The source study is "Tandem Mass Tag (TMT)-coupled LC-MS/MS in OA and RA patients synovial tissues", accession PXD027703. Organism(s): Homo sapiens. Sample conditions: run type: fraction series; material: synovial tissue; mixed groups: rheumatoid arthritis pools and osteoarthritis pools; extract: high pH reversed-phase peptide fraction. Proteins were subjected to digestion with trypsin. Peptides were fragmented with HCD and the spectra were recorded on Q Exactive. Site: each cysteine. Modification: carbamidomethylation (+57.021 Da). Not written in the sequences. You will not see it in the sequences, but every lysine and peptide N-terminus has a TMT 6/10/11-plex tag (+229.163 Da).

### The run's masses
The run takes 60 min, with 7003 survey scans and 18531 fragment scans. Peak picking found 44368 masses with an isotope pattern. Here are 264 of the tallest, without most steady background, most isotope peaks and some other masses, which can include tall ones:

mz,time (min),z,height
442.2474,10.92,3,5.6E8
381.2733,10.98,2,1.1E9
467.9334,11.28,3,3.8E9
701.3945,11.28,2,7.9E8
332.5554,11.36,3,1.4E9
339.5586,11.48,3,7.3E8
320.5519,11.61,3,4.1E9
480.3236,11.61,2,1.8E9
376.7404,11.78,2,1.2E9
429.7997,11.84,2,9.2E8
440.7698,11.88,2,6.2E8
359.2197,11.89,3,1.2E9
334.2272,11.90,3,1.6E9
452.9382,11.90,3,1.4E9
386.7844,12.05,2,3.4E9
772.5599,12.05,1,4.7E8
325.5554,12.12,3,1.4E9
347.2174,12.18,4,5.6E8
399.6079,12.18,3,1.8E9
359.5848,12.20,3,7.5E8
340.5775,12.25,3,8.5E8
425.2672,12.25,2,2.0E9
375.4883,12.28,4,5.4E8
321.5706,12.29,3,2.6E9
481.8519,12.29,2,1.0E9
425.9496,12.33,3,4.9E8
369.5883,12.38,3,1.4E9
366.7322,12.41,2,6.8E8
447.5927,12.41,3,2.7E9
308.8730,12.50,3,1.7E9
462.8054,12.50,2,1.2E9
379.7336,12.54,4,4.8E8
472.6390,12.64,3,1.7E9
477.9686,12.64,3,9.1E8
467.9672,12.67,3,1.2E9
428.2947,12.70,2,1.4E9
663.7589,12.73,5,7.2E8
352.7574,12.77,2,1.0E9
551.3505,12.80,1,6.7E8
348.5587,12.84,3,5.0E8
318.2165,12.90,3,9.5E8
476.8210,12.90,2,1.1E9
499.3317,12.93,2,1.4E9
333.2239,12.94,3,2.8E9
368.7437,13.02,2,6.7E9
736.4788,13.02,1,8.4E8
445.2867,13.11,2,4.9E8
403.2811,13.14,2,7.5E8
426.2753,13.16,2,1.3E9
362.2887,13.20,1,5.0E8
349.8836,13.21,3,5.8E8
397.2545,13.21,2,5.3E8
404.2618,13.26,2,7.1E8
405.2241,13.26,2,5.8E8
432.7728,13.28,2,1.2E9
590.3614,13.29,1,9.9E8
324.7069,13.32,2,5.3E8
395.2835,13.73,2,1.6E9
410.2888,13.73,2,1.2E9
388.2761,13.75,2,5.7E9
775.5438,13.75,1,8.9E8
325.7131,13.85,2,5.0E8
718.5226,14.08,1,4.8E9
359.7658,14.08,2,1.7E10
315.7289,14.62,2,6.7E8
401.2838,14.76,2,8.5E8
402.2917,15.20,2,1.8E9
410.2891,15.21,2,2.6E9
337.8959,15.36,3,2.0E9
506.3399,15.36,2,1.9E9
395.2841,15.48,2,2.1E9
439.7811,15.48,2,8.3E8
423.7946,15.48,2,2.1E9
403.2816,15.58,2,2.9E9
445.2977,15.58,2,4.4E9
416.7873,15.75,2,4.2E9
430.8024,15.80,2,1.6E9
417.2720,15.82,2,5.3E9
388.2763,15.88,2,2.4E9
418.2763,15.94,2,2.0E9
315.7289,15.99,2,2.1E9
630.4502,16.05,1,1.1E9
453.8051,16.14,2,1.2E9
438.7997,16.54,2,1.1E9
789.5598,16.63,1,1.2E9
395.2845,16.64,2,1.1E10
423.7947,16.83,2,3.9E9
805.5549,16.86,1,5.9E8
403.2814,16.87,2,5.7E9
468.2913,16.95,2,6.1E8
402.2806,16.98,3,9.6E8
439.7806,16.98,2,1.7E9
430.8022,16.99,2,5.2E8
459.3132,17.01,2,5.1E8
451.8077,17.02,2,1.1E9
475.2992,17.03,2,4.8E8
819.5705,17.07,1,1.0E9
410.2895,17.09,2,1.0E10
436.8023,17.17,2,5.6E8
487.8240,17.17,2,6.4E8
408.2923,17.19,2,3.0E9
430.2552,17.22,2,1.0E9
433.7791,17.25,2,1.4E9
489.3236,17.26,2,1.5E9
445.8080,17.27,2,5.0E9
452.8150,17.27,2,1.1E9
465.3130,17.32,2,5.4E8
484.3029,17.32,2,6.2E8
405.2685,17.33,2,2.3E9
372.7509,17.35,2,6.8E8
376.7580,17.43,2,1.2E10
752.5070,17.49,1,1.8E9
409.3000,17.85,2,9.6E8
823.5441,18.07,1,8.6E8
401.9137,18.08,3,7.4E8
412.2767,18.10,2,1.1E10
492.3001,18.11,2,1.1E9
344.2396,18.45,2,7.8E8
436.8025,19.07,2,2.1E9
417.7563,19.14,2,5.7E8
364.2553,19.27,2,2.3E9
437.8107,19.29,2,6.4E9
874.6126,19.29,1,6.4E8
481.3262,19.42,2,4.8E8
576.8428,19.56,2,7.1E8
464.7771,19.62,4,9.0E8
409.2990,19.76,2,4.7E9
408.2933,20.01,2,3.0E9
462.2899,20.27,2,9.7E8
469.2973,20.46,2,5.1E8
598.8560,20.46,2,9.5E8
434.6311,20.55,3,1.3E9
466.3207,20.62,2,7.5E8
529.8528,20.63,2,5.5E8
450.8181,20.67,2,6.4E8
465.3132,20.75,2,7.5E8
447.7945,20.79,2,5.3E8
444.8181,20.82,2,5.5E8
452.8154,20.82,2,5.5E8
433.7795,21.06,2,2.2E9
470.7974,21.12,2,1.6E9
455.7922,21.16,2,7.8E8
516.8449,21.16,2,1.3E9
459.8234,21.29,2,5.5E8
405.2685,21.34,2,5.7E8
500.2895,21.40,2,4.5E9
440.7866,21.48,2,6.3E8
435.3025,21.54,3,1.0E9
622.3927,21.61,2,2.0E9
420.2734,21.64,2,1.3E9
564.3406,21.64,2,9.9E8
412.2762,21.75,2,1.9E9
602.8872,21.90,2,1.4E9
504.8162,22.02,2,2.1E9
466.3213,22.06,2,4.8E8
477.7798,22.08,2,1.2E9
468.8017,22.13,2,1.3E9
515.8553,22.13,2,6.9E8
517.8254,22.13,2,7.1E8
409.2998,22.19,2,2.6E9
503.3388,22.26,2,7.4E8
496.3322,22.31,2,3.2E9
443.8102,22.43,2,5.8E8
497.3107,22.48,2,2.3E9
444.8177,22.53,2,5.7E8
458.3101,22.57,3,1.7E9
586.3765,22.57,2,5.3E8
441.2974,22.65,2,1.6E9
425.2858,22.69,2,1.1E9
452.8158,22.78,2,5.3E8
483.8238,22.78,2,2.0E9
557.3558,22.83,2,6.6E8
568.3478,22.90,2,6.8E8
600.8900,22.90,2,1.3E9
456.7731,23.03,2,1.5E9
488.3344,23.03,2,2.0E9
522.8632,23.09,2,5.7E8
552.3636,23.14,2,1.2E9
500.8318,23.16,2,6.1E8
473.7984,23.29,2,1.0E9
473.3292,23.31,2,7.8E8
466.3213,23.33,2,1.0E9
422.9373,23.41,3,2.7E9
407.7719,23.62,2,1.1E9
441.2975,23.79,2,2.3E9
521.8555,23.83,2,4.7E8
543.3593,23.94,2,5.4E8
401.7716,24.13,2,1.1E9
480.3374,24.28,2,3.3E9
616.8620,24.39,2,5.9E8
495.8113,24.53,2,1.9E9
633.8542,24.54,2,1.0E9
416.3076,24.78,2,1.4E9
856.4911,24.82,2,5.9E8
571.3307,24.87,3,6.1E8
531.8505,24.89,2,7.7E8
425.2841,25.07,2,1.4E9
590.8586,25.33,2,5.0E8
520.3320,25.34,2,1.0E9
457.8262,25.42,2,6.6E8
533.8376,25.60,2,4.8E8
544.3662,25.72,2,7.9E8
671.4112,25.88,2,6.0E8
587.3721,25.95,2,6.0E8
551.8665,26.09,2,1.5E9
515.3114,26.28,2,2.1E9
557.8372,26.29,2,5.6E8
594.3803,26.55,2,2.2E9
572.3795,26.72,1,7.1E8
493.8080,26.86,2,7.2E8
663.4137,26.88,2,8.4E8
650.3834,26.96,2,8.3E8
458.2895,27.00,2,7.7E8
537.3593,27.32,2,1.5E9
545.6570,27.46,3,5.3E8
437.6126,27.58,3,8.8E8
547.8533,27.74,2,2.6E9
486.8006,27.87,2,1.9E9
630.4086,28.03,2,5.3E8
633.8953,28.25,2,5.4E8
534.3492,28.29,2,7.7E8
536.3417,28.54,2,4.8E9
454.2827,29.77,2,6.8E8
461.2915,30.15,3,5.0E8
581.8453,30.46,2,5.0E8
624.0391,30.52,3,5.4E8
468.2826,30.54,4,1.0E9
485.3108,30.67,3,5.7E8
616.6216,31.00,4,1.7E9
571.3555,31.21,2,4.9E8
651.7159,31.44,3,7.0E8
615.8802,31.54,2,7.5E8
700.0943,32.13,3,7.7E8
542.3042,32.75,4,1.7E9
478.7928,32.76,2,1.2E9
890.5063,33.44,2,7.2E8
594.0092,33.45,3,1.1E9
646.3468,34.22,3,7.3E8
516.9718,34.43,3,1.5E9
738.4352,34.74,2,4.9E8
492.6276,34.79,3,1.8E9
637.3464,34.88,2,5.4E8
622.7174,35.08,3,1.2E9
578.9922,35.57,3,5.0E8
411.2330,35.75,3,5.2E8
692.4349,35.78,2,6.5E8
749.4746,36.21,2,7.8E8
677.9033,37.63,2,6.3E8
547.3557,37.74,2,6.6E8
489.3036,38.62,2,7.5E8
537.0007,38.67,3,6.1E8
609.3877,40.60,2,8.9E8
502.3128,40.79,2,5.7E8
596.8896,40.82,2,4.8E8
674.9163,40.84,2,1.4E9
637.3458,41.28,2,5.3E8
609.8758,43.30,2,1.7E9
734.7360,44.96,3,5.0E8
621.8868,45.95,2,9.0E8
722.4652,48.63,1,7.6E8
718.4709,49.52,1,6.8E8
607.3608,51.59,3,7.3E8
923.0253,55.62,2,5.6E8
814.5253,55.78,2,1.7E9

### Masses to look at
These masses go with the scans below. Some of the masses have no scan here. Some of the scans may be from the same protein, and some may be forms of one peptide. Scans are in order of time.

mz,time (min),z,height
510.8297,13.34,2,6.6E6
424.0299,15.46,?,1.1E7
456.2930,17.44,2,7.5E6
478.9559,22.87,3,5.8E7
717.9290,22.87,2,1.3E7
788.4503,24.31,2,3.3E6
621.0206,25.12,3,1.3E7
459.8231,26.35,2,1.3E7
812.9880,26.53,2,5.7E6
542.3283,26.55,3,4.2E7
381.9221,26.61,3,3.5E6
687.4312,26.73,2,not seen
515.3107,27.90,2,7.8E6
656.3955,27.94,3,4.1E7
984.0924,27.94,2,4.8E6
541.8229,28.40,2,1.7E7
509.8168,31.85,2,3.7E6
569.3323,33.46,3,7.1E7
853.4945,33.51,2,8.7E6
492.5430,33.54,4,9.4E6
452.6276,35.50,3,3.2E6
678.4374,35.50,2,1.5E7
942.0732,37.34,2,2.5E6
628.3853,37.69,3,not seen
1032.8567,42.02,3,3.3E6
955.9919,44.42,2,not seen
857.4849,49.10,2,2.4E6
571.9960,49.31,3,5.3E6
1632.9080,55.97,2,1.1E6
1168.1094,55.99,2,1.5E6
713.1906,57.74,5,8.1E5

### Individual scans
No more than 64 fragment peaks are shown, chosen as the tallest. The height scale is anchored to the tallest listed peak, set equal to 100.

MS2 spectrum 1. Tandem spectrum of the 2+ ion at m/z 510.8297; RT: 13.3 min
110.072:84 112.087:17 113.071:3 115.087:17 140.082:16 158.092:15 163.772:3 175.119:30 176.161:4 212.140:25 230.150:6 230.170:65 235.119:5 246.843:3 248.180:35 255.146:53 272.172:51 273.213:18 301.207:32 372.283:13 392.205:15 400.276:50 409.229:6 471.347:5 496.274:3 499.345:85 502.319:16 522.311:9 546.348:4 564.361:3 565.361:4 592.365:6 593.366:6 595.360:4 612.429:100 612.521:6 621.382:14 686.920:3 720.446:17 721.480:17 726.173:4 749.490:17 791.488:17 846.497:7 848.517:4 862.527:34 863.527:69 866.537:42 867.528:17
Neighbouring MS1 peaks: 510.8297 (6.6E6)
Ions assigned:
175.119  y1 +R
272.172  y2 +P
409.229  y3 +H
522.311  y4 +L
621.382  y5 +V
720.446  y6 +V
301.207  b1 +A
400.276  b2 +V
499.345  b3 +V
612.429  b4 +L
749.490  b5 +H
158.092  y1-17
255.146  y2-17
392.205  y3-17
273.213  a1
372.283  a2
471.347  a3
502.319  p-17^2
235.119  int HP
110.072  imm(H)
112.087  imm(R-17)
230.170  intact tag
Peptide call: AVVLHPR - 0.99
From: Pleiotropic regulator 1 (PLRG1, O43660)

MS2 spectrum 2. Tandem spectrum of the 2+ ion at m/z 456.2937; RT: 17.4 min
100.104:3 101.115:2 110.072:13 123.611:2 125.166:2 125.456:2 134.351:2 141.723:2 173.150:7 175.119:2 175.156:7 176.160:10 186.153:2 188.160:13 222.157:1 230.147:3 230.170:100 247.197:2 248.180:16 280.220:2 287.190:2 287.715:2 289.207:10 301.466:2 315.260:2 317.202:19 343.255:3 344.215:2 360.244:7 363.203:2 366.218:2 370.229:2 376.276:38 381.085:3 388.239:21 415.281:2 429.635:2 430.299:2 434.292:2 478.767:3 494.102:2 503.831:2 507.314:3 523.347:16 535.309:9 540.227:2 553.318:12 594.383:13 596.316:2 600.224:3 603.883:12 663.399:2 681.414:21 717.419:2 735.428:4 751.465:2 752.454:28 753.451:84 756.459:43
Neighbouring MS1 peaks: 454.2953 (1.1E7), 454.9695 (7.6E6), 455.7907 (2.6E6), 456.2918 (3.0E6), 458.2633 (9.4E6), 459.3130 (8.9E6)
Ions assigned: none made
Peptide call: unidentified

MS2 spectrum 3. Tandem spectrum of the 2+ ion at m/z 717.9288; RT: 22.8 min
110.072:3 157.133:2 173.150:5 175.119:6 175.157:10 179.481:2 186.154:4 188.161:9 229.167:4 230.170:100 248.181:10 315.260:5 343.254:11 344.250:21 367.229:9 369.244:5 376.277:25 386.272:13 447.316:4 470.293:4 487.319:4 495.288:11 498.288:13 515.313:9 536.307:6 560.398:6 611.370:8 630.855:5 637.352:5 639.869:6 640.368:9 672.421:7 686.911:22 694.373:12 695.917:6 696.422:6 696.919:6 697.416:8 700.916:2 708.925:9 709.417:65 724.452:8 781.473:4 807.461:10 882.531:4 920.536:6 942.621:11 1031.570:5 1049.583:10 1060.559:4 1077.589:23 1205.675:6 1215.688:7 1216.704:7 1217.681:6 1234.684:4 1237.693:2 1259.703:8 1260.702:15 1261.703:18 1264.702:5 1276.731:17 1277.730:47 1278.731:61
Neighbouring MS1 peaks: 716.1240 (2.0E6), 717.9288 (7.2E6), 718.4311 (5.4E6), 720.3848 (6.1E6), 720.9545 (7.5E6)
Ions assigned:
376.277  y1 +K
536.307  y2 +C
637.352  y3 +T
694.373  y4 +G
807.461  y5 +L
920.536  y6 +I
1049.583  y7 +E
386.272  b1 +R
515.313  b2 +E
1031.570  y7-18
498.288  b2-17
611.370  b3-17
724.452  b4-17
781.473  b5-17
882.531  b6-17
487.319  a2
708.925  p-18^2
709.417  p-17^2
230.170  intact tag
Peptide call: REILGTCK - 0.99
From: Vinculin (VCL, P18206)

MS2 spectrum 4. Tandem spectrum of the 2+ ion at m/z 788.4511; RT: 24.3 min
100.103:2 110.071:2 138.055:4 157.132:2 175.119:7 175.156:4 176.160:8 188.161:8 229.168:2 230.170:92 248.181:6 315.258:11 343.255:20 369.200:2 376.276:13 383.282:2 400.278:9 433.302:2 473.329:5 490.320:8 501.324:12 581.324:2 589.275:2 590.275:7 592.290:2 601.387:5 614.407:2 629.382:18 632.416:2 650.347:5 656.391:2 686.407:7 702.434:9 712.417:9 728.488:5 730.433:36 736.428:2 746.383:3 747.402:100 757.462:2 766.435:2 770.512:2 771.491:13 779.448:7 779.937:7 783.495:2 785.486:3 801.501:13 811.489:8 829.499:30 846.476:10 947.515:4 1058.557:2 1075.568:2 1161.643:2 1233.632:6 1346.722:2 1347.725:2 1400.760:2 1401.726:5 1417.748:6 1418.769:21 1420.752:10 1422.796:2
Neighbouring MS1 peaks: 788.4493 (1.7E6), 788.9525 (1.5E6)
Ions assigned:
376.276  y1 +K
490.320  y2 +N
650.347  y3 +C
747.402  y4 +P
846.476  y5 +V
947.515  y6 +T
1075.568  y7 +Q
1233.632  y9 +GT
343.255  b1 +L
400.278  b2 +G
501.324  b3 +T
629.382  b4 +Q
730.433  b5 +T
829.499  b6 +V
1058.557  y7-17
712.417  b5-18
811.489  b6-18
315.258  a1
473.329  a3
601.387  a4
702.434  a5
801.501  a6
779.448  p-18^2
779.937  p-17^2
230.170  intact tag
Peptide call: LGTQTVPCNK - 0.99
From: ADP-ribosyl cyclase/cyclic ADP-ribose hydrolase 1 (CD38, P28907)

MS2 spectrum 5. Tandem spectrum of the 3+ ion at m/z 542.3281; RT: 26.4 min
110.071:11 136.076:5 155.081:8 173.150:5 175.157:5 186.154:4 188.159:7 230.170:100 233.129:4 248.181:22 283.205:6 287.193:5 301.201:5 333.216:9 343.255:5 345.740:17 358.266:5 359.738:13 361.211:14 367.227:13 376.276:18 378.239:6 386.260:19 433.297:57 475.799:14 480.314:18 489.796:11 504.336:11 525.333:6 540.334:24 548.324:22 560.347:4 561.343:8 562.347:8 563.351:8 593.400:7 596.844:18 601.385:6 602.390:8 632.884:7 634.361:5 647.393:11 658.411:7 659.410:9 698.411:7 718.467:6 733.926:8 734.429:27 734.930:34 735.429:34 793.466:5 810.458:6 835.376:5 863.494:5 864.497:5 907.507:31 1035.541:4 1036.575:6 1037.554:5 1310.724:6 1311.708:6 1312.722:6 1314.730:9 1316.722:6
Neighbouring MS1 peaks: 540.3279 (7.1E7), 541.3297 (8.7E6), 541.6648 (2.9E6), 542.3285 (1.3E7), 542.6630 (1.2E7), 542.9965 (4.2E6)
Ions assigned:
376.276  y1 +K
433.297  y2 +G
548.324  y3 +D
647.393  y4 +V
810.458  y5 +Y
907.507  y6 +P
632.884  y7^2 +K
361.211  b1 +M
718.467  b2 +K
359.738  b2^2
489.796  b4^2 +PY
596.844  b6^2 +VD
358.266  y1-18
333.216  a1
136.076  imm(Y)
230.170  intact tag
Peptide call: MKPYVDGK - 0.99
From: Spectrin alpha chain, non-erythrocytic 1 (SPTAN1, Q13813)

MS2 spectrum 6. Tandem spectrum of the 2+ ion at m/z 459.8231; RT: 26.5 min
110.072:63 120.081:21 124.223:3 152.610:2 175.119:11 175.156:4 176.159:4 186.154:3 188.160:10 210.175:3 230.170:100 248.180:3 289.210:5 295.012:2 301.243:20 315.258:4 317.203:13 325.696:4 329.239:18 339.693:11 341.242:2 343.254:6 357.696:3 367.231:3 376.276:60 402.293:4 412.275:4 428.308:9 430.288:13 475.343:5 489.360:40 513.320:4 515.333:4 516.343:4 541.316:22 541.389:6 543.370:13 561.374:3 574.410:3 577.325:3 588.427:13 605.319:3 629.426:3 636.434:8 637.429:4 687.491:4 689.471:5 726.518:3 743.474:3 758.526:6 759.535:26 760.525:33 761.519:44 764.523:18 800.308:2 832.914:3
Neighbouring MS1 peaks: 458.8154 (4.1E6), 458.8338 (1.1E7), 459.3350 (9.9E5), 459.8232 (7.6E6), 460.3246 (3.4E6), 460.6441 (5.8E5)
Ions assigned: none made
Peptide call: unknown

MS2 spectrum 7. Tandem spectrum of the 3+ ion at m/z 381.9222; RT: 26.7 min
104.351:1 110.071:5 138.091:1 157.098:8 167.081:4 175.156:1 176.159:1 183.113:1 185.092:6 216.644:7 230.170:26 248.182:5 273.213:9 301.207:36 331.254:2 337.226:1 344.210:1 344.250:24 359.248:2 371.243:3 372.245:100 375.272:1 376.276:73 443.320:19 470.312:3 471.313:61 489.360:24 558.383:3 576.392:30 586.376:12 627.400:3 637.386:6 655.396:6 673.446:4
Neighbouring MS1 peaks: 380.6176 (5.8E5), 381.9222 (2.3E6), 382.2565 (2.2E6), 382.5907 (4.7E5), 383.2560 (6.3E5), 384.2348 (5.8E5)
Ions assigned:
376.276  y1 +K
489.360  y2 +I
576.392  y3 +S
673.446  y4 +P
337.226  y4^2
301.207  b1 +A
372.245  b2 +A
471.313  b3 +V
655.396  b5 +PS
359.248  y1-17
558.383  y3-18
637.386  b5-18
273.213  a1
344.250  a2
443.320  a3
627.400  a5
157.098  int PS-28
167.081  int PS-18
185.092  int PS
230.170  intact tag
Peptide call: AAVPSIK - 0.99
From: Phosphoglycerate kinase 1 (PGK1, P00558)

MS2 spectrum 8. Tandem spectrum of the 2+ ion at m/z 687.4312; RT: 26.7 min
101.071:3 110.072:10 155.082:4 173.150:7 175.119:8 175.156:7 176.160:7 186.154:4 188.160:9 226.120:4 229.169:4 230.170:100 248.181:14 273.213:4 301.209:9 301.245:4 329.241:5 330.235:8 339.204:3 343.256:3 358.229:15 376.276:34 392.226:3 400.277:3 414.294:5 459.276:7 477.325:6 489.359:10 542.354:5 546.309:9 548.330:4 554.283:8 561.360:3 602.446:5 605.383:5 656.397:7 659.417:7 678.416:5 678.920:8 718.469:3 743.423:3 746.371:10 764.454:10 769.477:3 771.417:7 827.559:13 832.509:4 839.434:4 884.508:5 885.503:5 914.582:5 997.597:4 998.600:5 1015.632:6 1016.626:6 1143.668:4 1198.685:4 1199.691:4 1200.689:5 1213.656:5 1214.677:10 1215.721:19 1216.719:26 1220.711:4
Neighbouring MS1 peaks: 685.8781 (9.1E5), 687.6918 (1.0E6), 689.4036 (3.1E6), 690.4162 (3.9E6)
Ions assigned:
376.276  y1 +K
477.325  y2 +T
605.383  y3 +Q
718.469  y4 +L
832.509  y5 +N
301.209  b1 +A
414.294  b2 +L
542.354  b3 +Q
656.397  b4 +N
769.477  b5 +L
998.600  b7 +QT
273.213  a1
678.416  p-18^2
678.920  p-17^2
101.071  imm(Q)
230.170  intact tag
Peptide call: ALQNLQTK - 0.95
From: Vinculin (VCL, P18206)

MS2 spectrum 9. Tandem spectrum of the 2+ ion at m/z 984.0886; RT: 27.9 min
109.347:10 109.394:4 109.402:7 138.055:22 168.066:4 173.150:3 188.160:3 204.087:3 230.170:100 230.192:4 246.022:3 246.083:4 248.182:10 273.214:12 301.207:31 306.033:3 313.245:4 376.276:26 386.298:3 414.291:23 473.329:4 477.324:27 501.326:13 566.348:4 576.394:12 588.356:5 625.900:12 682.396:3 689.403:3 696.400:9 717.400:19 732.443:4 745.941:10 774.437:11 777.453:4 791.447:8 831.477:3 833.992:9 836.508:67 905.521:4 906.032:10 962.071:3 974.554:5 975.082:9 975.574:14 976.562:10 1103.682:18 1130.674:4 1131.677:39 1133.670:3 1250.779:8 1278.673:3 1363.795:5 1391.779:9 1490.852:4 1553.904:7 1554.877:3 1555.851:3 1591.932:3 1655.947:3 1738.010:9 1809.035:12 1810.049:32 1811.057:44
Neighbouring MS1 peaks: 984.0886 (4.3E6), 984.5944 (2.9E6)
Ions assigned:
376.276  y1 +K
477.324  y2 +T
576.394  y3 +V
836.508  y5 +PY
1250.779  y7 +GK
625.900  y7^2
1553.904  y10 +SSE
777.453  y10^2
833.992  y11^2 +L
301.207  b1 +A
414.291  b2 +L
501.326  b3 +S
588.356  b4 +S
717.400  b5 +E
1131.677  b7 +GK
566.348  b7^2
1391.779  b9 +PY
696.400  b9^2
1490.852  b10 +V
745.941  b10^2
1591.932  b11 +T
273.214  a1
386.298  a2
473.329  a3
689.403  a5
1103.682  a7
1363.795  a9
975.082  p-18^2
975.574  p-17^2
230.170  intact tag
Peptide call: ALSSEGKPYVTK - 0.90
From: Spectrin alpha chain, non-erythrocytic 1 (SPTAN1, Q13813)

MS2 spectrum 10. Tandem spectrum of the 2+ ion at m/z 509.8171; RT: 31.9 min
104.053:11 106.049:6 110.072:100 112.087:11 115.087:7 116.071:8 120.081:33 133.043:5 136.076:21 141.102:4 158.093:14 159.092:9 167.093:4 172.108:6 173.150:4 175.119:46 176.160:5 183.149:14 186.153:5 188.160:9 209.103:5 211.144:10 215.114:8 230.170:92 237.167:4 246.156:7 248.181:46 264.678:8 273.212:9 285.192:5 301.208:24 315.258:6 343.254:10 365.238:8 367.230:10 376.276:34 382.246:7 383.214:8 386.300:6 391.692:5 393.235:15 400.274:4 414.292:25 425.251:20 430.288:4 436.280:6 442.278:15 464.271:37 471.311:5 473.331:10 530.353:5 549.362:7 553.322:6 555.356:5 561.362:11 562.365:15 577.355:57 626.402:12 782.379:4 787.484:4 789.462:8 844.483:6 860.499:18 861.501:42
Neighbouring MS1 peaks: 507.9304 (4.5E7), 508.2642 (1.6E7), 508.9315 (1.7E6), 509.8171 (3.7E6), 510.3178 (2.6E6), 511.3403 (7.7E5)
Ions assigned:
175.119  y1 +R
442.278  y4 +PLG
555.356  y5 +L
626.402  y6 +A
393.235  b1 +Y
464.271  b2 +A
577.355  b3 +L
787.484  b5 +PL
158.093  y1-17
215.114  y2-17
425.251  y4-17
365.238  a1
436.280  a2
549.362  a3
112.087  imm(R-17)
136.076  imm(Y)
230.170  intact tag
Peptide call: YALPLGR - 0.95
From: Small ribosomal subunit protein eS8 (RPS8, P62241)

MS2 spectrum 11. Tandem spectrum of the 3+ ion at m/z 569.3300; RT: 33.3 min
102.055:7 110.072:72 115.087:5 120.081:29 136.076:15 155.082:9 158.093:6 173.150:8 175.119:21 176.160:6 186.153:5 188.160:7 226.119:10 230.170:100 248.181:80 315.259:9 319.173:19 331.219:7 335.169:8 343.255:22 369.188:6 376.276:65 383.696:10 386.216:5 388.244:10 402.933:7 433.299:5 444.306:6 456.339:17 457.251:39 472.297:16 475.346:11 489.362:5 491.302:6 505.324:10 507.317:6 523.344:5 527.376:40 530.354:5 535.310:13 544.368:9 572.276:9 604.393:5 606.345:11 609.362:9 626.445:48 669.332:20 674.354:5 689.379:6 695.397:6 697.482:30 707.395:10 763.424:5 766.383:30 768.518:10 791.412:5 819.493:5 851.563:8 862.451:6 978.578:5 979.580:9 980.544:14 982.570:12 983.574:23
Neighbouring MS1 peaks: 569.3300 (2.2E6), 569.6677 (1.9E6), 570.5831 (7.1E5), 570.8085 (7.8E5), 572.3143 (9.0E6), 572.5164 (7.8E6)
Ions assigned:
175.119  y1 +R
386.216  y3 +PN
457.251  y4 +A
572.276  y5 +D
669.332  y6 +P
335.169  y6^2
766.383  y7 +P
383.696  y7^2
343.255  b1 +L
456.339  b2 +L
527.376  b3 +A
626.445  b4 +V
697.482  b5 +A
768.518  b6 +A
158.093  y1-17
369.188  y3-17
851.563  b7-18
315.259  a1
230.170  intact tag
Peptide call: LLAVAATAPPDAPNR - 0.99
From: Vinculin (VCL, P18206)

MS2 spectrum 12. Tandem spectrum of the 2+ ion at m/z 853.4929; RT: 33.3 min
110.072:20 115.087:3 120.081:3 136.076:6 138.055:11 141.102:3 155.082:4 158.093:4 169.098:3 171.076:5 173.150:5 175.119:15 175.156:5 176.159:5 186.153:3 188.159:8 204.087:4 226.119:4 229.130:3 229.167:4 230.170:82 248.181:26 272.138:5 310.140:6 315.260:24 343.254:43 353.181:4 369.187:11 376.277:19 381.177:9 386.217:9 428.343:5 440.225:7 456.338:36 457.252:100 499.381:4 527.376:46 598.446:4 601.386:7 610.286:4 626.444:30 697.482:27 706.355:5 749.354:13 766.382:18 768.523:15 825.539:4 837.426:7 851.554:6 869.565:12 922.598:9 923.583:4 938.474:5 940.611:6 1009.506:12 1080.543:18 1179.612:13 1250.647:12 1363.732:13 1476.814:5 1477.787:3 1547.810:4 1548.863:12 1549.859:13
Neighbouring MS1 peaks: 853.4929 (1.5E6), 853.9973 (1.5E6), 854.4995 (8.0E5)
The same neutral mass as scan 11, at another charge and at about the same time. Shared peaks include that scan's b3, b4, b5, b6, y1, y3, y4 and y7.
Ions assigned:
175.119  y1 +R
386.217  y3 +PN
457.252  y4 +A
766.382  y7 +PPD
837.426  y8 +A
938.474  y9 +T
1009.506  y10 +A
1080.543  y11 +A
1179.612  y12 +V
1250.647  y13 +A
1363.732  y14 +L
343.254  b1 +L
456.338  b2 +L
527.376  b3 +A
626.444  b4 +V
697.482  b5 +A
768.523  b6 +A
869.565  b7 +T
940.611  b8 +A
158.093  y1-17
272.138  y2-17
369.187  y3-17
440.225  y4-17
749.354  y7-17
851.554  b7-18
922.598  b8-18
315.260  a1
428.343  a2
499.381  a3
598.446  a4
141.102  int AP-28
169.098  int AP
310.140  int PPD
381.177  int APPD
230.170  intact tag
Peptide call: LLAVAATAPPDAPNR - 0.99
From: Vinculin (VCL, P18206)

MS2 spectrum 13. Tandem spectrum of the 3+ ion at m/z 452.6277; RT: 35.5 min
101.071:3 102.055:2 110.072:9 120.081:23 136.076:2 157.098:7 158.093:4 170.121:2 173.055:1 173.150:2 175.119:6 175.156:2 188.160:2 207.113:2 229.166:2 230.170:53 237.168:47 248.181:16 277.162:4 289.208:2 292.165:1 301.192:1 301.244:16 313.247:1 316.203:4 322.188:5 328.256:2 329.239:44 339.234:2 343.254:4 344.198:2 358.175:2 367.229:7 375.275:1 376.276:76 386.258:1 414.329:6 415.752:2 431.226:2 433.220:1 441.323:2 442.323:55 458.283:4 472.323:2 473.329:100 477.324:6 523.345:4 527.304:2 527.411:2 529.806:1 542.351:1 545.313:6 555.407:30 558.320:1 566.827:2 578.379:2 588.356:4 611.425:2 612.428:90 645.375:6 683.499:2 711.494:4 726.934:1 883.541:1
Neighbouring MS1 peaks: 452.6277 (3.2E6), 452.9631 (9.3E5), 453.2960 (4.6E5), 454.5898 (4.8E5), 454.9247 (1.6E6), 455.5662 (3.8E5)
Ions assigned:
376.276  y1 +K
473.329  y2 +P
237.168  y2^2
588.356  y3 +D
645.375  y4 +G
329.239  b1 +V
442.323  b2 +L
555.407  b3 +L
612.428  b4 +G
711.494  b5 +V
883.541  b7 +GD
301.244  a1
414.329  a2
527.411  a3
683.499  a5
157.098  int GV
173.055  int GD
230.170  intact tag
Peptide call: VLLGVGDPK - 0.99
From: Nucleolar protein 56 (NOP56, O00567)

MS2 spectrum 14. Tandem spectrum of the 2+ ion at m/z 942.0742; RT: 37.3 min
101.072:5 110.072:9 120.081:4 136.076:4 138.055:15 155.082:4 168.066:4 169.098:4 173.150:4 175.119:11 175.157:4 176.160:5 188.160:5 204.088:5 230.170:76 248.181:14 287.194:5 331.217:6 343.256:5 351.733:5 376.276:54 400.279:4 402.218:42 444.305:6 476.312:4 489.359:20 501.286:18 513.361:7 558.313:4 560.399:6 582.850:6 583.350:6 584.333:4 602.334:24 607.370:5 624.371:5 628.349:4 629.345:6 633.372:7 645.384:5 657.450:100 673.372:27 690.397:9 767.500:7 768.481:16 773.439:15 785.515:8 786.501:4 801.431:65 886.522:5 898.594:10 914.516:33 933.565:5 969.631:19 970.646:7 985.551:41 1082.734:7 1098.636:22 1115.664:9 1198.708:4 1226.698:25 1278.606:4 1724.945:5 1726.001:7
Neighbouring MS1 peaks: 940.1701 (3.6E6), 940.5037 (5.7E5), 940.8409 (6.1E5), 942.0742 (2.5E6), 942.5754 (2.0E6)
Ions assigned:
376.276  y1 +K
489.359  y2 +L
560.399  y3 +A
657.450  y4 +P
785.515  y5 +Q
898.594  y6 +L
969.631  y7 +A
287.194  b1 +G
402.218  b2 +D
501.286  b3 +V
602.334  b4 +T
673.372  b5 +A
801.431  b6 +Q
914.516  b7 +I
985.551  b8 +A
1098.636  b9 +L
1226.698  b10 +Q
768.481  y5-17
773.439  a6
886.522  a7
1198.708  a10
933.565  p-17^2
169.098  int PA
101.072  imm(Q)
230.170  intact tag
Peptide call: GDVTAQIALQPALK - 0.99
From: Superoxide dismutase [Mn], mitochondrial (SOD2, P04179)

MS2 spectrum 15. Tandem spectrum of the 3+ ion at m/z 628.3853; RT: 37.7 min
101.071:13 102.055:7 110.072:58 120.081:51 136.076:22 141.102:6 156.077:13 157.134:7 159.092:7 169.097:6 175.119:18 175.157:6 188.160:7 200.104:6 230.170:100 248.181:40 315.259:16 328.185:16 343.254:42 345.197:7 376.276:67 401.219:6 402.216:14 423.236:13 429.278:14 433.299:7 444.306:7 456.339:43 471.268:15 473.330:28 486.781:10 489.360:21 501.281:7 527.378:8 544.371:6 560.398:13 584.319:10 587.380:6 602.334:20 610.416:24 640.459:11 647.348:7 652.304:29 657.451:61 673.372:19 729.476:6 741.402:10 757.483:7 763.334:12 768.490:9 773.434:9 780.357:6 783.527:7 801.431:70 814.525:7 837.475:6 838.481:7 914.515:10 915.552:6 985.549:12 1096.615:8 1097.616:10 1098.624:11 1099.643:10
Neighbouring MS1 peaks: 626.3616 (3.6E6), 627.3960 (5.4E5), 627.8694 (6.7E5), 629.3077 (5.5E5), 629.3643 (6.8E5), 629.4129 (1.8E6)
Same neutral mass as scan 14, in a different charge state and at about the same time. Recurring here: scan 14's b5, b6, b7, b8, y1, y2, y3 and y4.
Ions assigned:
376.276  y1 +K
489.360  y2 +L
560.398  y3 +A
657.451  y4 +P
402.216  b2 +GD
602.334  b4 +VT
673.372  b5 +A
801.431  b6 +Q
914.515  b7 +I
985.549  b8 +A
584.319  b4-18
773.434  a6
101.071  imm(Q)
230.170  intact tag
Peptide call: GDVTAQIALQPALK - 0.99
From: Superoxide dismutase [Mn], mitochondrial (SOD2, P04179)

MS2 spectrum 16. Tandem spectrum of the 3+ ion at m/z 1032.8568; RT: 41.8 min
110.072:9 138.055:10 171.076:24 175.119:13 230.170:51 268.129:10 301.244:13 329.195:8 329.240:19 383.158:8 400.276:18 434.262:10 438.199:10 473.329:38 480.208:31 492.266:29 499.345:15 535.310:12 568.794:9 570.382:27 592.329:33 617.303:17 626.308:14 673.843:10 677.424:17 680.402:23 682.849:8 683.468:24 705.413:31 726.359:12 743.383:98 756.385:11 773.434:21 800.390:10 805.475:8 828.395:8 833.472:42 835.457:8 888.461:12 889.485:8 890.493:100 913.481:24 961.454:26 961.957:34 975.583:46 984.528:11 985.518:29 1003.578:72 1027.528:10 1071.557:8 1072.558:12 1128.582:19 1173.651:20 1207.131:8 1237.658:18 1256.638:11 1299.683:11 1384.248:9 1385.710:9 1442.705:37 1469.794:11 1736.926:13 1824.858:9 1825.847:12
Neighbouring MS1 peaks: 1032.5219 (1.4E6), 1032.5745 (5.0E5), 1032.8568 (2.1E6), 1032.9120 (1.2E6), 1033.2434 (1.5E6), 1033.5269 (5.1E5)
Ions assigned:
473.329  y2 +PK
773.434  y6
984.528  y8 +PN
1071.557  y9 +S
492.266  b2 +FN[Deamidated]
800.390  b6
913.481  b7 +I
626.308  b10^2 +NHS
682.849  b11^2 +I
756.385  b12^2 +F
617.303  b10-18^2
673.843  b11-18^2
110.072  imm(H)
230.170  intact tag
Peptide call: FN[Deamidated]GGGHINHSIFWTNLSPNGGGEPK - 0.90
From: Superoxide dismutase [Mn], mitochondrial (SOD2, P04179)

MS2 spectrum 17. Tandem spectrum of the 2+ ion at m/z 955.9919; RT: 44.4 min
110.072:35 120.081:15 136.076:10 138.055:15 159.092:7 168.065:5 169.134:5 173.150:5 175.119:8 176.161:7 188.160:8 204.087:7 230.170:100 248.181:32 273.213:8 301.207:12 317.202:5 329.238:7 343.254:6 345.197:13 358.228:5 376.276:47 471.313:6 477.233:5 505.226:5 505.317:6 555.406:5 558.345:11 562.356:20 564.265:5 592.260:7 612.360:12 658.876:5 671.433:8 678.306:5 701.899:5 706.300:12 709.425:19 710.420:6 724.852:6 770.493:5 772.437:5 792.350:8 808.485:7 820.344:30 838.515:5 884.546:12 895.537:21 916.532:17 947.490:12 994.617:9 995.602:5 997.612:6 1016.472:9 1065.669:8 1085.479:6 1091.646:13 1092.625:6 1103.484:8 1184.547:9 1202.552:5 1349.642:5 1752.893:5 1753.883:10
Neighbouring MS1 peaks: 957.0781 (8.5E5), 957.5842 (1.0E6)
Ions assigned:
376.276  y1 +K
562.356  y2 +W
709.425  y3 +F
808.485  y4 +V
895.537  y5 +S
1091.646  y7 +PV
345.197  b1 +D
505.226  b2 +C
592.260  b3 +S
706.300  b4 +N
820.344  b5 +N
1016.472  b7 +PV
1103.484  b8 +S
1202.552  b9 +V
1349.642  b10 +F
1085.479  b8-18
1184.547  b9-18
317.202  a1
477.233  a2
564.265  a3
678.306  a4
792.350  a5
947.490  p-17^2
120.081  imm(F)
159.092  imm(W)
230.170  intact tag
Peptide call: DCSNNPVSVFWK - 0.99
From: ADP-ribosyl cyclase/cyclic ADP-ribose hydrolase 1 (CD38, P28907)

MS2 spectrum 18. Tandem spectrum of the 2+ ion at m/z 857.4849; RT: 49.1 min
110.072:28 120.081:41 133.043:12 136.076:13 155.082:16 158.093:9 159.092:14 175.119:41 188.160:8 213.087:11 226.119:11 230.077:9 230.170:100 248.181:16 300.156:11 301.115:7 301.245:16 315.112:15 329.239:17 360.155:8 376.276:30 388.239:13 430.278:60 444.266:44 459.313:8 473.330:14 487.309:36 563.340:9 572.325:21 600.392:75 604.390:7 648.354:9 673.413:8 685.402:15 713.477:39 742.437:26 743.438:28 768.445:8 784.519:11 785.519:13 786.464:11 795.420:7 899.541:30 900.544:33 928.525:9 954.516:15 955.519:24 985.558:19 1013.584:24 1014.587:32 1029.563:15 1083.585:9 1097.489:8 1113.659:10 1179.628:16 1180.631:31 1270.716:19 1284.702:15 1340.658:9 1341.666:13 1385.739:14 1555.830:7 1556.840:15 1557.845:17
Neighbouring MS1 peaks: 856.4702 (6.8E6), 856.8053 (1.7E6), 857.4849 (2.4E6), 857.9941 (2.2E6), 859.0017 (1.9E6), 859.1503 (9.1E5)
Ions assigned:
175.119  y1 +R
430.278  y4 +LAA
928.525  y9
1029.563  y10 +T
1270.716  y12 +QL
1385.739  y13 +D
329.239  b1 +V
444.266  b2 +D
572.325  b3 +Q
786.464  b5 +LT
985.558  b7 +AQ
1284.702  b10 +LAD
158.093  y1-17
768.445  b5-18
301.245  a1
300.156  int LAD
230.170  intact tag
Peptide call: VDQLTAQLADLAAR - 0.90
From: Vinculin (VCL, P18206)

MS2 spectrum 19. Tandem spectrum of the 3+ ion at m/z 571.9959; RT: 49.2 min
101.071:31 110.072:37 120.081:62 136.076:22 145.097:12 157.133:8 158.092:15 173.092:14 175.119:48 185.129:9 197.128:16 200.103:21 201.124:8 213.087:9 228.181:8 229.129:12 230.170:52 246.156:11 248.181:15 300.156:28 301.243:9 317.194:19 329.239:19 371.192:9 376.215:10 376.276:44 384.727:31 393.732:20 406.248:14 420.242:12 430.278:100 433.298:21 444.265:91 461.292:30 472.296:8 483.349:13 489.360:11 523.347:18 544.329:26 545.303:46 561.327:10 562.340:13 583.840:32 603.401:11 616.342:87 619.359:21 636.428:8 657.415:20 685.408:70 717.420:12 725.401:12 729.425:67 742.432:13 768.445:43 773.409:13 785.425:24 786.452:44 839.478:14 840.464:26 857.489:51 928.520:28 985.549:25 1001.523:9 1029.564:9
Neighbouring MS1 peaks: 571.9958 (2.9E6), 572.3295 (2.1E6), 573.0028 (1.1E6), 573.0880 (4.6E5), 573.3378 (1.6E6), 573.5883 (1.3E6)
Same neutral mass as scan 18, in a different charge state and at about the same time. Shared peaks include scan 18's b1, b2, b5, b7, y1, y4, y9 and y10.
Ions assigned:
175.119  y1 +R
246.156  y2 +A
317.194  y3 +A
430.278  y4 +L
545.303  y5 +D
616.342  y6 +A
729.425  y7 +L
928.520  y9 +AQ
1029.564  y10 +T
329.239  b1 +V
444.265  b2 +D
685.408  b4 +QL
786.452  b5 +T
857.489  b6 +A
985.549  b7 +Q
158.092  y1-17
229.129  y2-17
420.242  y8-18^2
768.445  b5-18
839.478  b6-18
840.464  b6-17
301.243  a1
544.329  a3
657.415  a4
145.097  int TA-28
157.133  int LA-28
173.092  int TA
185.129  int LA
200.103  int AQ
300.156  int LAD
371.192  int ADLA
101.071  imm(Q)
230.170  intact tag
Peptide call: VDQLTAQLADLAAR - 0.99
From: Vinculin (VCL, P18206)

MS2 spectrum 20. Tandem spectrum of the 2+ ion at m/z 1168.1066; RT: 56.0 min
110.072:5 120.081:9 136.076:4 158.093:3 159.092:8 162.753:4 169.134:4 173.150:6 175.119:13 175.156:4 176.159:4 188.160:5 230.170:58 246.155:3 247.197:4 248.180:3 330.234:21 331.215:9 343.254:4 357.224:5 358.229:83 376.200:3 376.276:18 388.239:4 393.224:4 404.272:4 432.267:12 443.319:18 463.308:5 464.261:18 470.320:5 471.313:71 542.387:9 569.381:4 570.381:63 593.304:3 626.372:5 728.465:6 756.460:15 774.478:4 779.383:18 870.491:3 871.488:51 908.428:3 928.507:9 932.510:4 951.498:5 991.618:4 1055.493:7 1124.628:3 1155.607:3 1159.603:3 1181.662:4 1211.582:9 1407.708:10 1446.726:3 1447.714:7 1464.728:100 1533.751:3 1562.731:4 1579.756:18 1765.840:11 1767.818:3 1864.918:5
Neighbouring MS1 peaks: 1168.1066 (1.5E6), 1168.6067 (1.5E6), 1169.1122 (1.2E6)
Ions assigned:
175.119  y1 +R
246.155  y2 +A
393.224  y3 +F
464.261  y4 +A
593.304  y5 +E
779.383  y6 +W
908.428  y7 +E
1055.493  y8 +F
1211.582  y10 +GV
1407.708  y12 +PV
1464.728  y13 +G
1579.756  y14 +N[Deamidated]
1765.840  y15 +W
1864.918  y16 +V
358.229  b1 +Q
471.313  b2 +I
570.381  b3 +V
756.460  b4 +W
871.488  b5 +N[Deamidated]
928.507  b6 +G
1124.628  b8 +PV
1181.662  b9 +G
158.093  y1-17
376.200  y3-17
1446.726  y13-18
1562.731  y14-17
330.234  a1
443.319  a2
542.387  a3
728.465  a4
1159.603  p-17^2
120.081  imm(F)
159.092  imm(W)
230.170  intact tag
Peptide call: QIVWN[Deamidated]GPVGVFEWEAFAR - 0.99
From: Phosphoglycerate kinase 1 (PGK1, P00558)

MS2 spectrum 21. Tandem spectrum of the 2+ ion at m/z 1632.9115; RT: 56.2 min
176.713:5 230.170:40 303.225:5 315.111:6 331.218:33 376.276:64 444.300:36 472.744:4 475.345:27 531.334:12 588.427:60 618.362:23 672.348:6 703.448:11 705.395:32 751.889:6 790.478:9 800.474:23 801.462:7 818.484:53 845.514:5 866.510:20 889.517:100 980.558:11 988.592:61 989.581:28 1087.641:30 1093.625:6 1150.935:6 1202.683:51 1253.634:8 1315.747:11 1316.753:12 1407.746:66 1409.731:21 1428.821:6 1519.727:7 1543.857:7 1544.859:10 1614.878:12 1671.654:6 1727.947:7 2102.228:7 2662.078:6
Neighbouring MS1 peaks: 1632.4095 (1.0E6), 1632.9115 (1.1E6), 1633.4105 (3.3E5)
Ions assigned:
376.276  y1 +K
475.345  y2 +V
588.427  y3 +L
703.448  y4 +D
866.510  y5 +Y
980.558  y6 +N
1093.625  y7 +I
1407.746  y10 +PGC
331.218  b1 +T
444.300  b2 +I
531.334  b3 +S
618.362  b4 +S
705.395  b5 +S
818.484  b6 +L
889.517  b7 +A
988.592  b8 +V
1087.641  b9 +V
1202.683  b10 +D
1315.747  b11 +L
1543.857  b13 +ID
800.474  b6-18
303.225  a1
315.111  int PGC
230.170  intact tag
1316.753  b11 13C
1544.859  b13 13C
Peptide call: TISSSLAVVDLIDAIQPGCINYDLVK with an M+2 precursor - 0.98
From: Plastin-3 (PLS3, P13797)

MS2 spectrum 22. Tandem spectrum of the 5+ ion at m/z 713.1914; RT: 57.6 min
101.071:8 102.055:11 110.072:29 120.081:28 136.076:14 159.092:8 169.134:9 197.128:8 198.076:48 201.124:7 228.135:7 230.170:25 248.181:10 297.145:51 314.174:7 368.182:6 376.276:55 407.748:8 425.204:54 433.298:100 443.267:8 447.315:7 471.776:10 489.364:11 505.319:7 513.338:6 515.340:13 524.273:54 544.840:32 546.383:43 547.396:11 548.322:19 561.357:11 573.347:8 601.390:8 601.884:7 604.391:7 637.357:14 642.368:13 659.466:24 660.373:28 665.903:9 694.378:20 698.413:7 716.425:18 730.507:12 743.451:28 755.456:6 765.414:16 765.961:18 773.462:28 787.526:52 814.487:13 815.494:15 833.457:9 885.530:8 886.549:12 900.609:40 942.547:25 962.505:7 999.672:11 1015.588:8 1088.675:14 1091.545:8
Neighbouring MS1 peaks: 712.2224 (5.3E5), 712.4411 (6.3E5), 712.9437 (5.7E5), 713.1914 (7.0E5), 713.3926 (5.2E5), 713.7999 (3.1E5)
Ions assigned:
376.276  y1 +K
433.298  y2 +G
548.322  y3 +D
833.457  y6 +GEV
962.505  y7 +E
1091.545  y8 +E
573.347  b3 +TIE
660.373  b4 +S
773.462  b5 +I
886.549  b6 +L
1015.588  b7 +E
642.368  b4-18
755.456  b5-18
101.071  imm(Q)
102.055  imm(E)
110.072  imm(H)
230.170  intact tag
Peptide call: TIESILEPVAQQISHLVIMHEEGEVDGK with an M+2 precursor - 0.90
From: Vinculin (VCL, P18206)

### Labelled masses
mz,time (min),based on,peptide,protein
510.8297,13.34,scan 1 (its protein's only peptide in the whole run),AVVLHPR,PLRG1 (rests on one peptide)
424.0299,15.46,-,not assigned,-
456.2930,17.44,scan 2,not assigned,-
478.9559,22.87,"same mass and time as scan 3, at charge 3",REILGTCK,VCL
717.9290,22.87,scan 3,REILGTCK,VCL
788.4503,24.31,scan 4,LGTQTVPCNK,CD38
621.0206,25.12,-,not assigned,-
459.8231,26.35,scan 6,not assigned,-
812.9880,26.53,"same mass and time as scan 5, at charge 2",MKPYVDGK,SPTAN1
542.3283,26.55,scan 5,MKPYVDGK,SPTAN1
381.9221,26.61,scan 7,AAVPSIK,PGK1
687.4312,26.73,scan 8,ALQNLQTK,VCL
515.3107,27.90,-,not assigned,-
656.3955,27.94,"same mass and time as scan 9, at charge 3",ALSSEGKPYVTK,SPTAN1
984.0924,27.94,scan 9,ALSSEGKPYVTK,SPTAN1
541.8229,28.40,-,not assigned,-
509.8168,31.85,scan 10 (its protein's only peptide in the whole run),YALPLGR,RPS8 (rests on one peptide)
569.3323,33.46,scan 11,LLAVAATAPPDAPNR,VCL
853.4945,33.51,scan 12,LLAVAATAPPDAPNR,VCL
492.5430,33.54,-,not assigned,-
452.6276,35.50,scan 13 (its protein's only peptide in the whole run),VLLGVGDPK,NOP56 (rests on one peptide)
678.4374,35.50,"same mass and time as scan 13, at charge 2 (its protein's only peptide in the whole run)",VLLGVGDPK,NOP56 (rests on one peptide)
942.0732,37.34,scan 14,GDVTAQIALQPALK,SOD2
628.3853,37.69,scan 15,GDVTAQIALQPALK,SOD2
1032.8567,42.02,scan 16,FN[Deamidated]GGGHINHSIFWTNLSPNGGGEPK,SOD2
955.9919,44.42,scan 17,DCSNNPVSVFWK,CD38
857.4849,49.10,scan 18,VDQLTAQLADLAAR,VCL
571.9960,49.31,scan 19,VDQLTAQLADLAAR,VCL
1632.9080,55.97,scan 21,TISSSLAVVDLIDAIQPGCINYDLVK with an M+2 precursor,PLS3
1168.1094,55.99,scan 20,QIVWN[Deamidated]GPVGVFEWEAFAR,PGK1
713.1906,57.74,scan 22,TIESILEPVAQQISHLVIMHEEGEVDGK with an M+2 precursor,VCL

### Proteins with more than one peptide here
- Scans 3, 8, 11, 12, 18, 19 and 22: 5 peptides of Vinculin (VCL, P18206). These scans cover residues 8-35, 319-326, 469-476, 548-561 and 608-622 of its 1134 residues.
- Scans 4 and 17: 2 peptides of ADP-ribosyl cyclase/cyclic ADP-ribose hydrolase 1 (CD38, P28907). These scans cover residues 112-121 and 179-190 of its 300 residues.
- Scans 5 and 9: 2 peptides of Spectrin alpha chain, non-erythrocytic 1 (SPTAN1, Q13813). These scans cover residues 2415-2426 and 2445-2452 of its 2472 residues.
- Scans 7 and 20: 2 peptides of Phosphoglycerate kinase 1 (PGK1, P00558). These scans cover residues 42-48 and 333-350 of its 417 residues.
- Scans 14, 15 and 16: 2 peptides of Superoxide dismutase [Mn], mitochondrial (SOD2, P04179). These scans cover residues 76-114 of its 222 residues.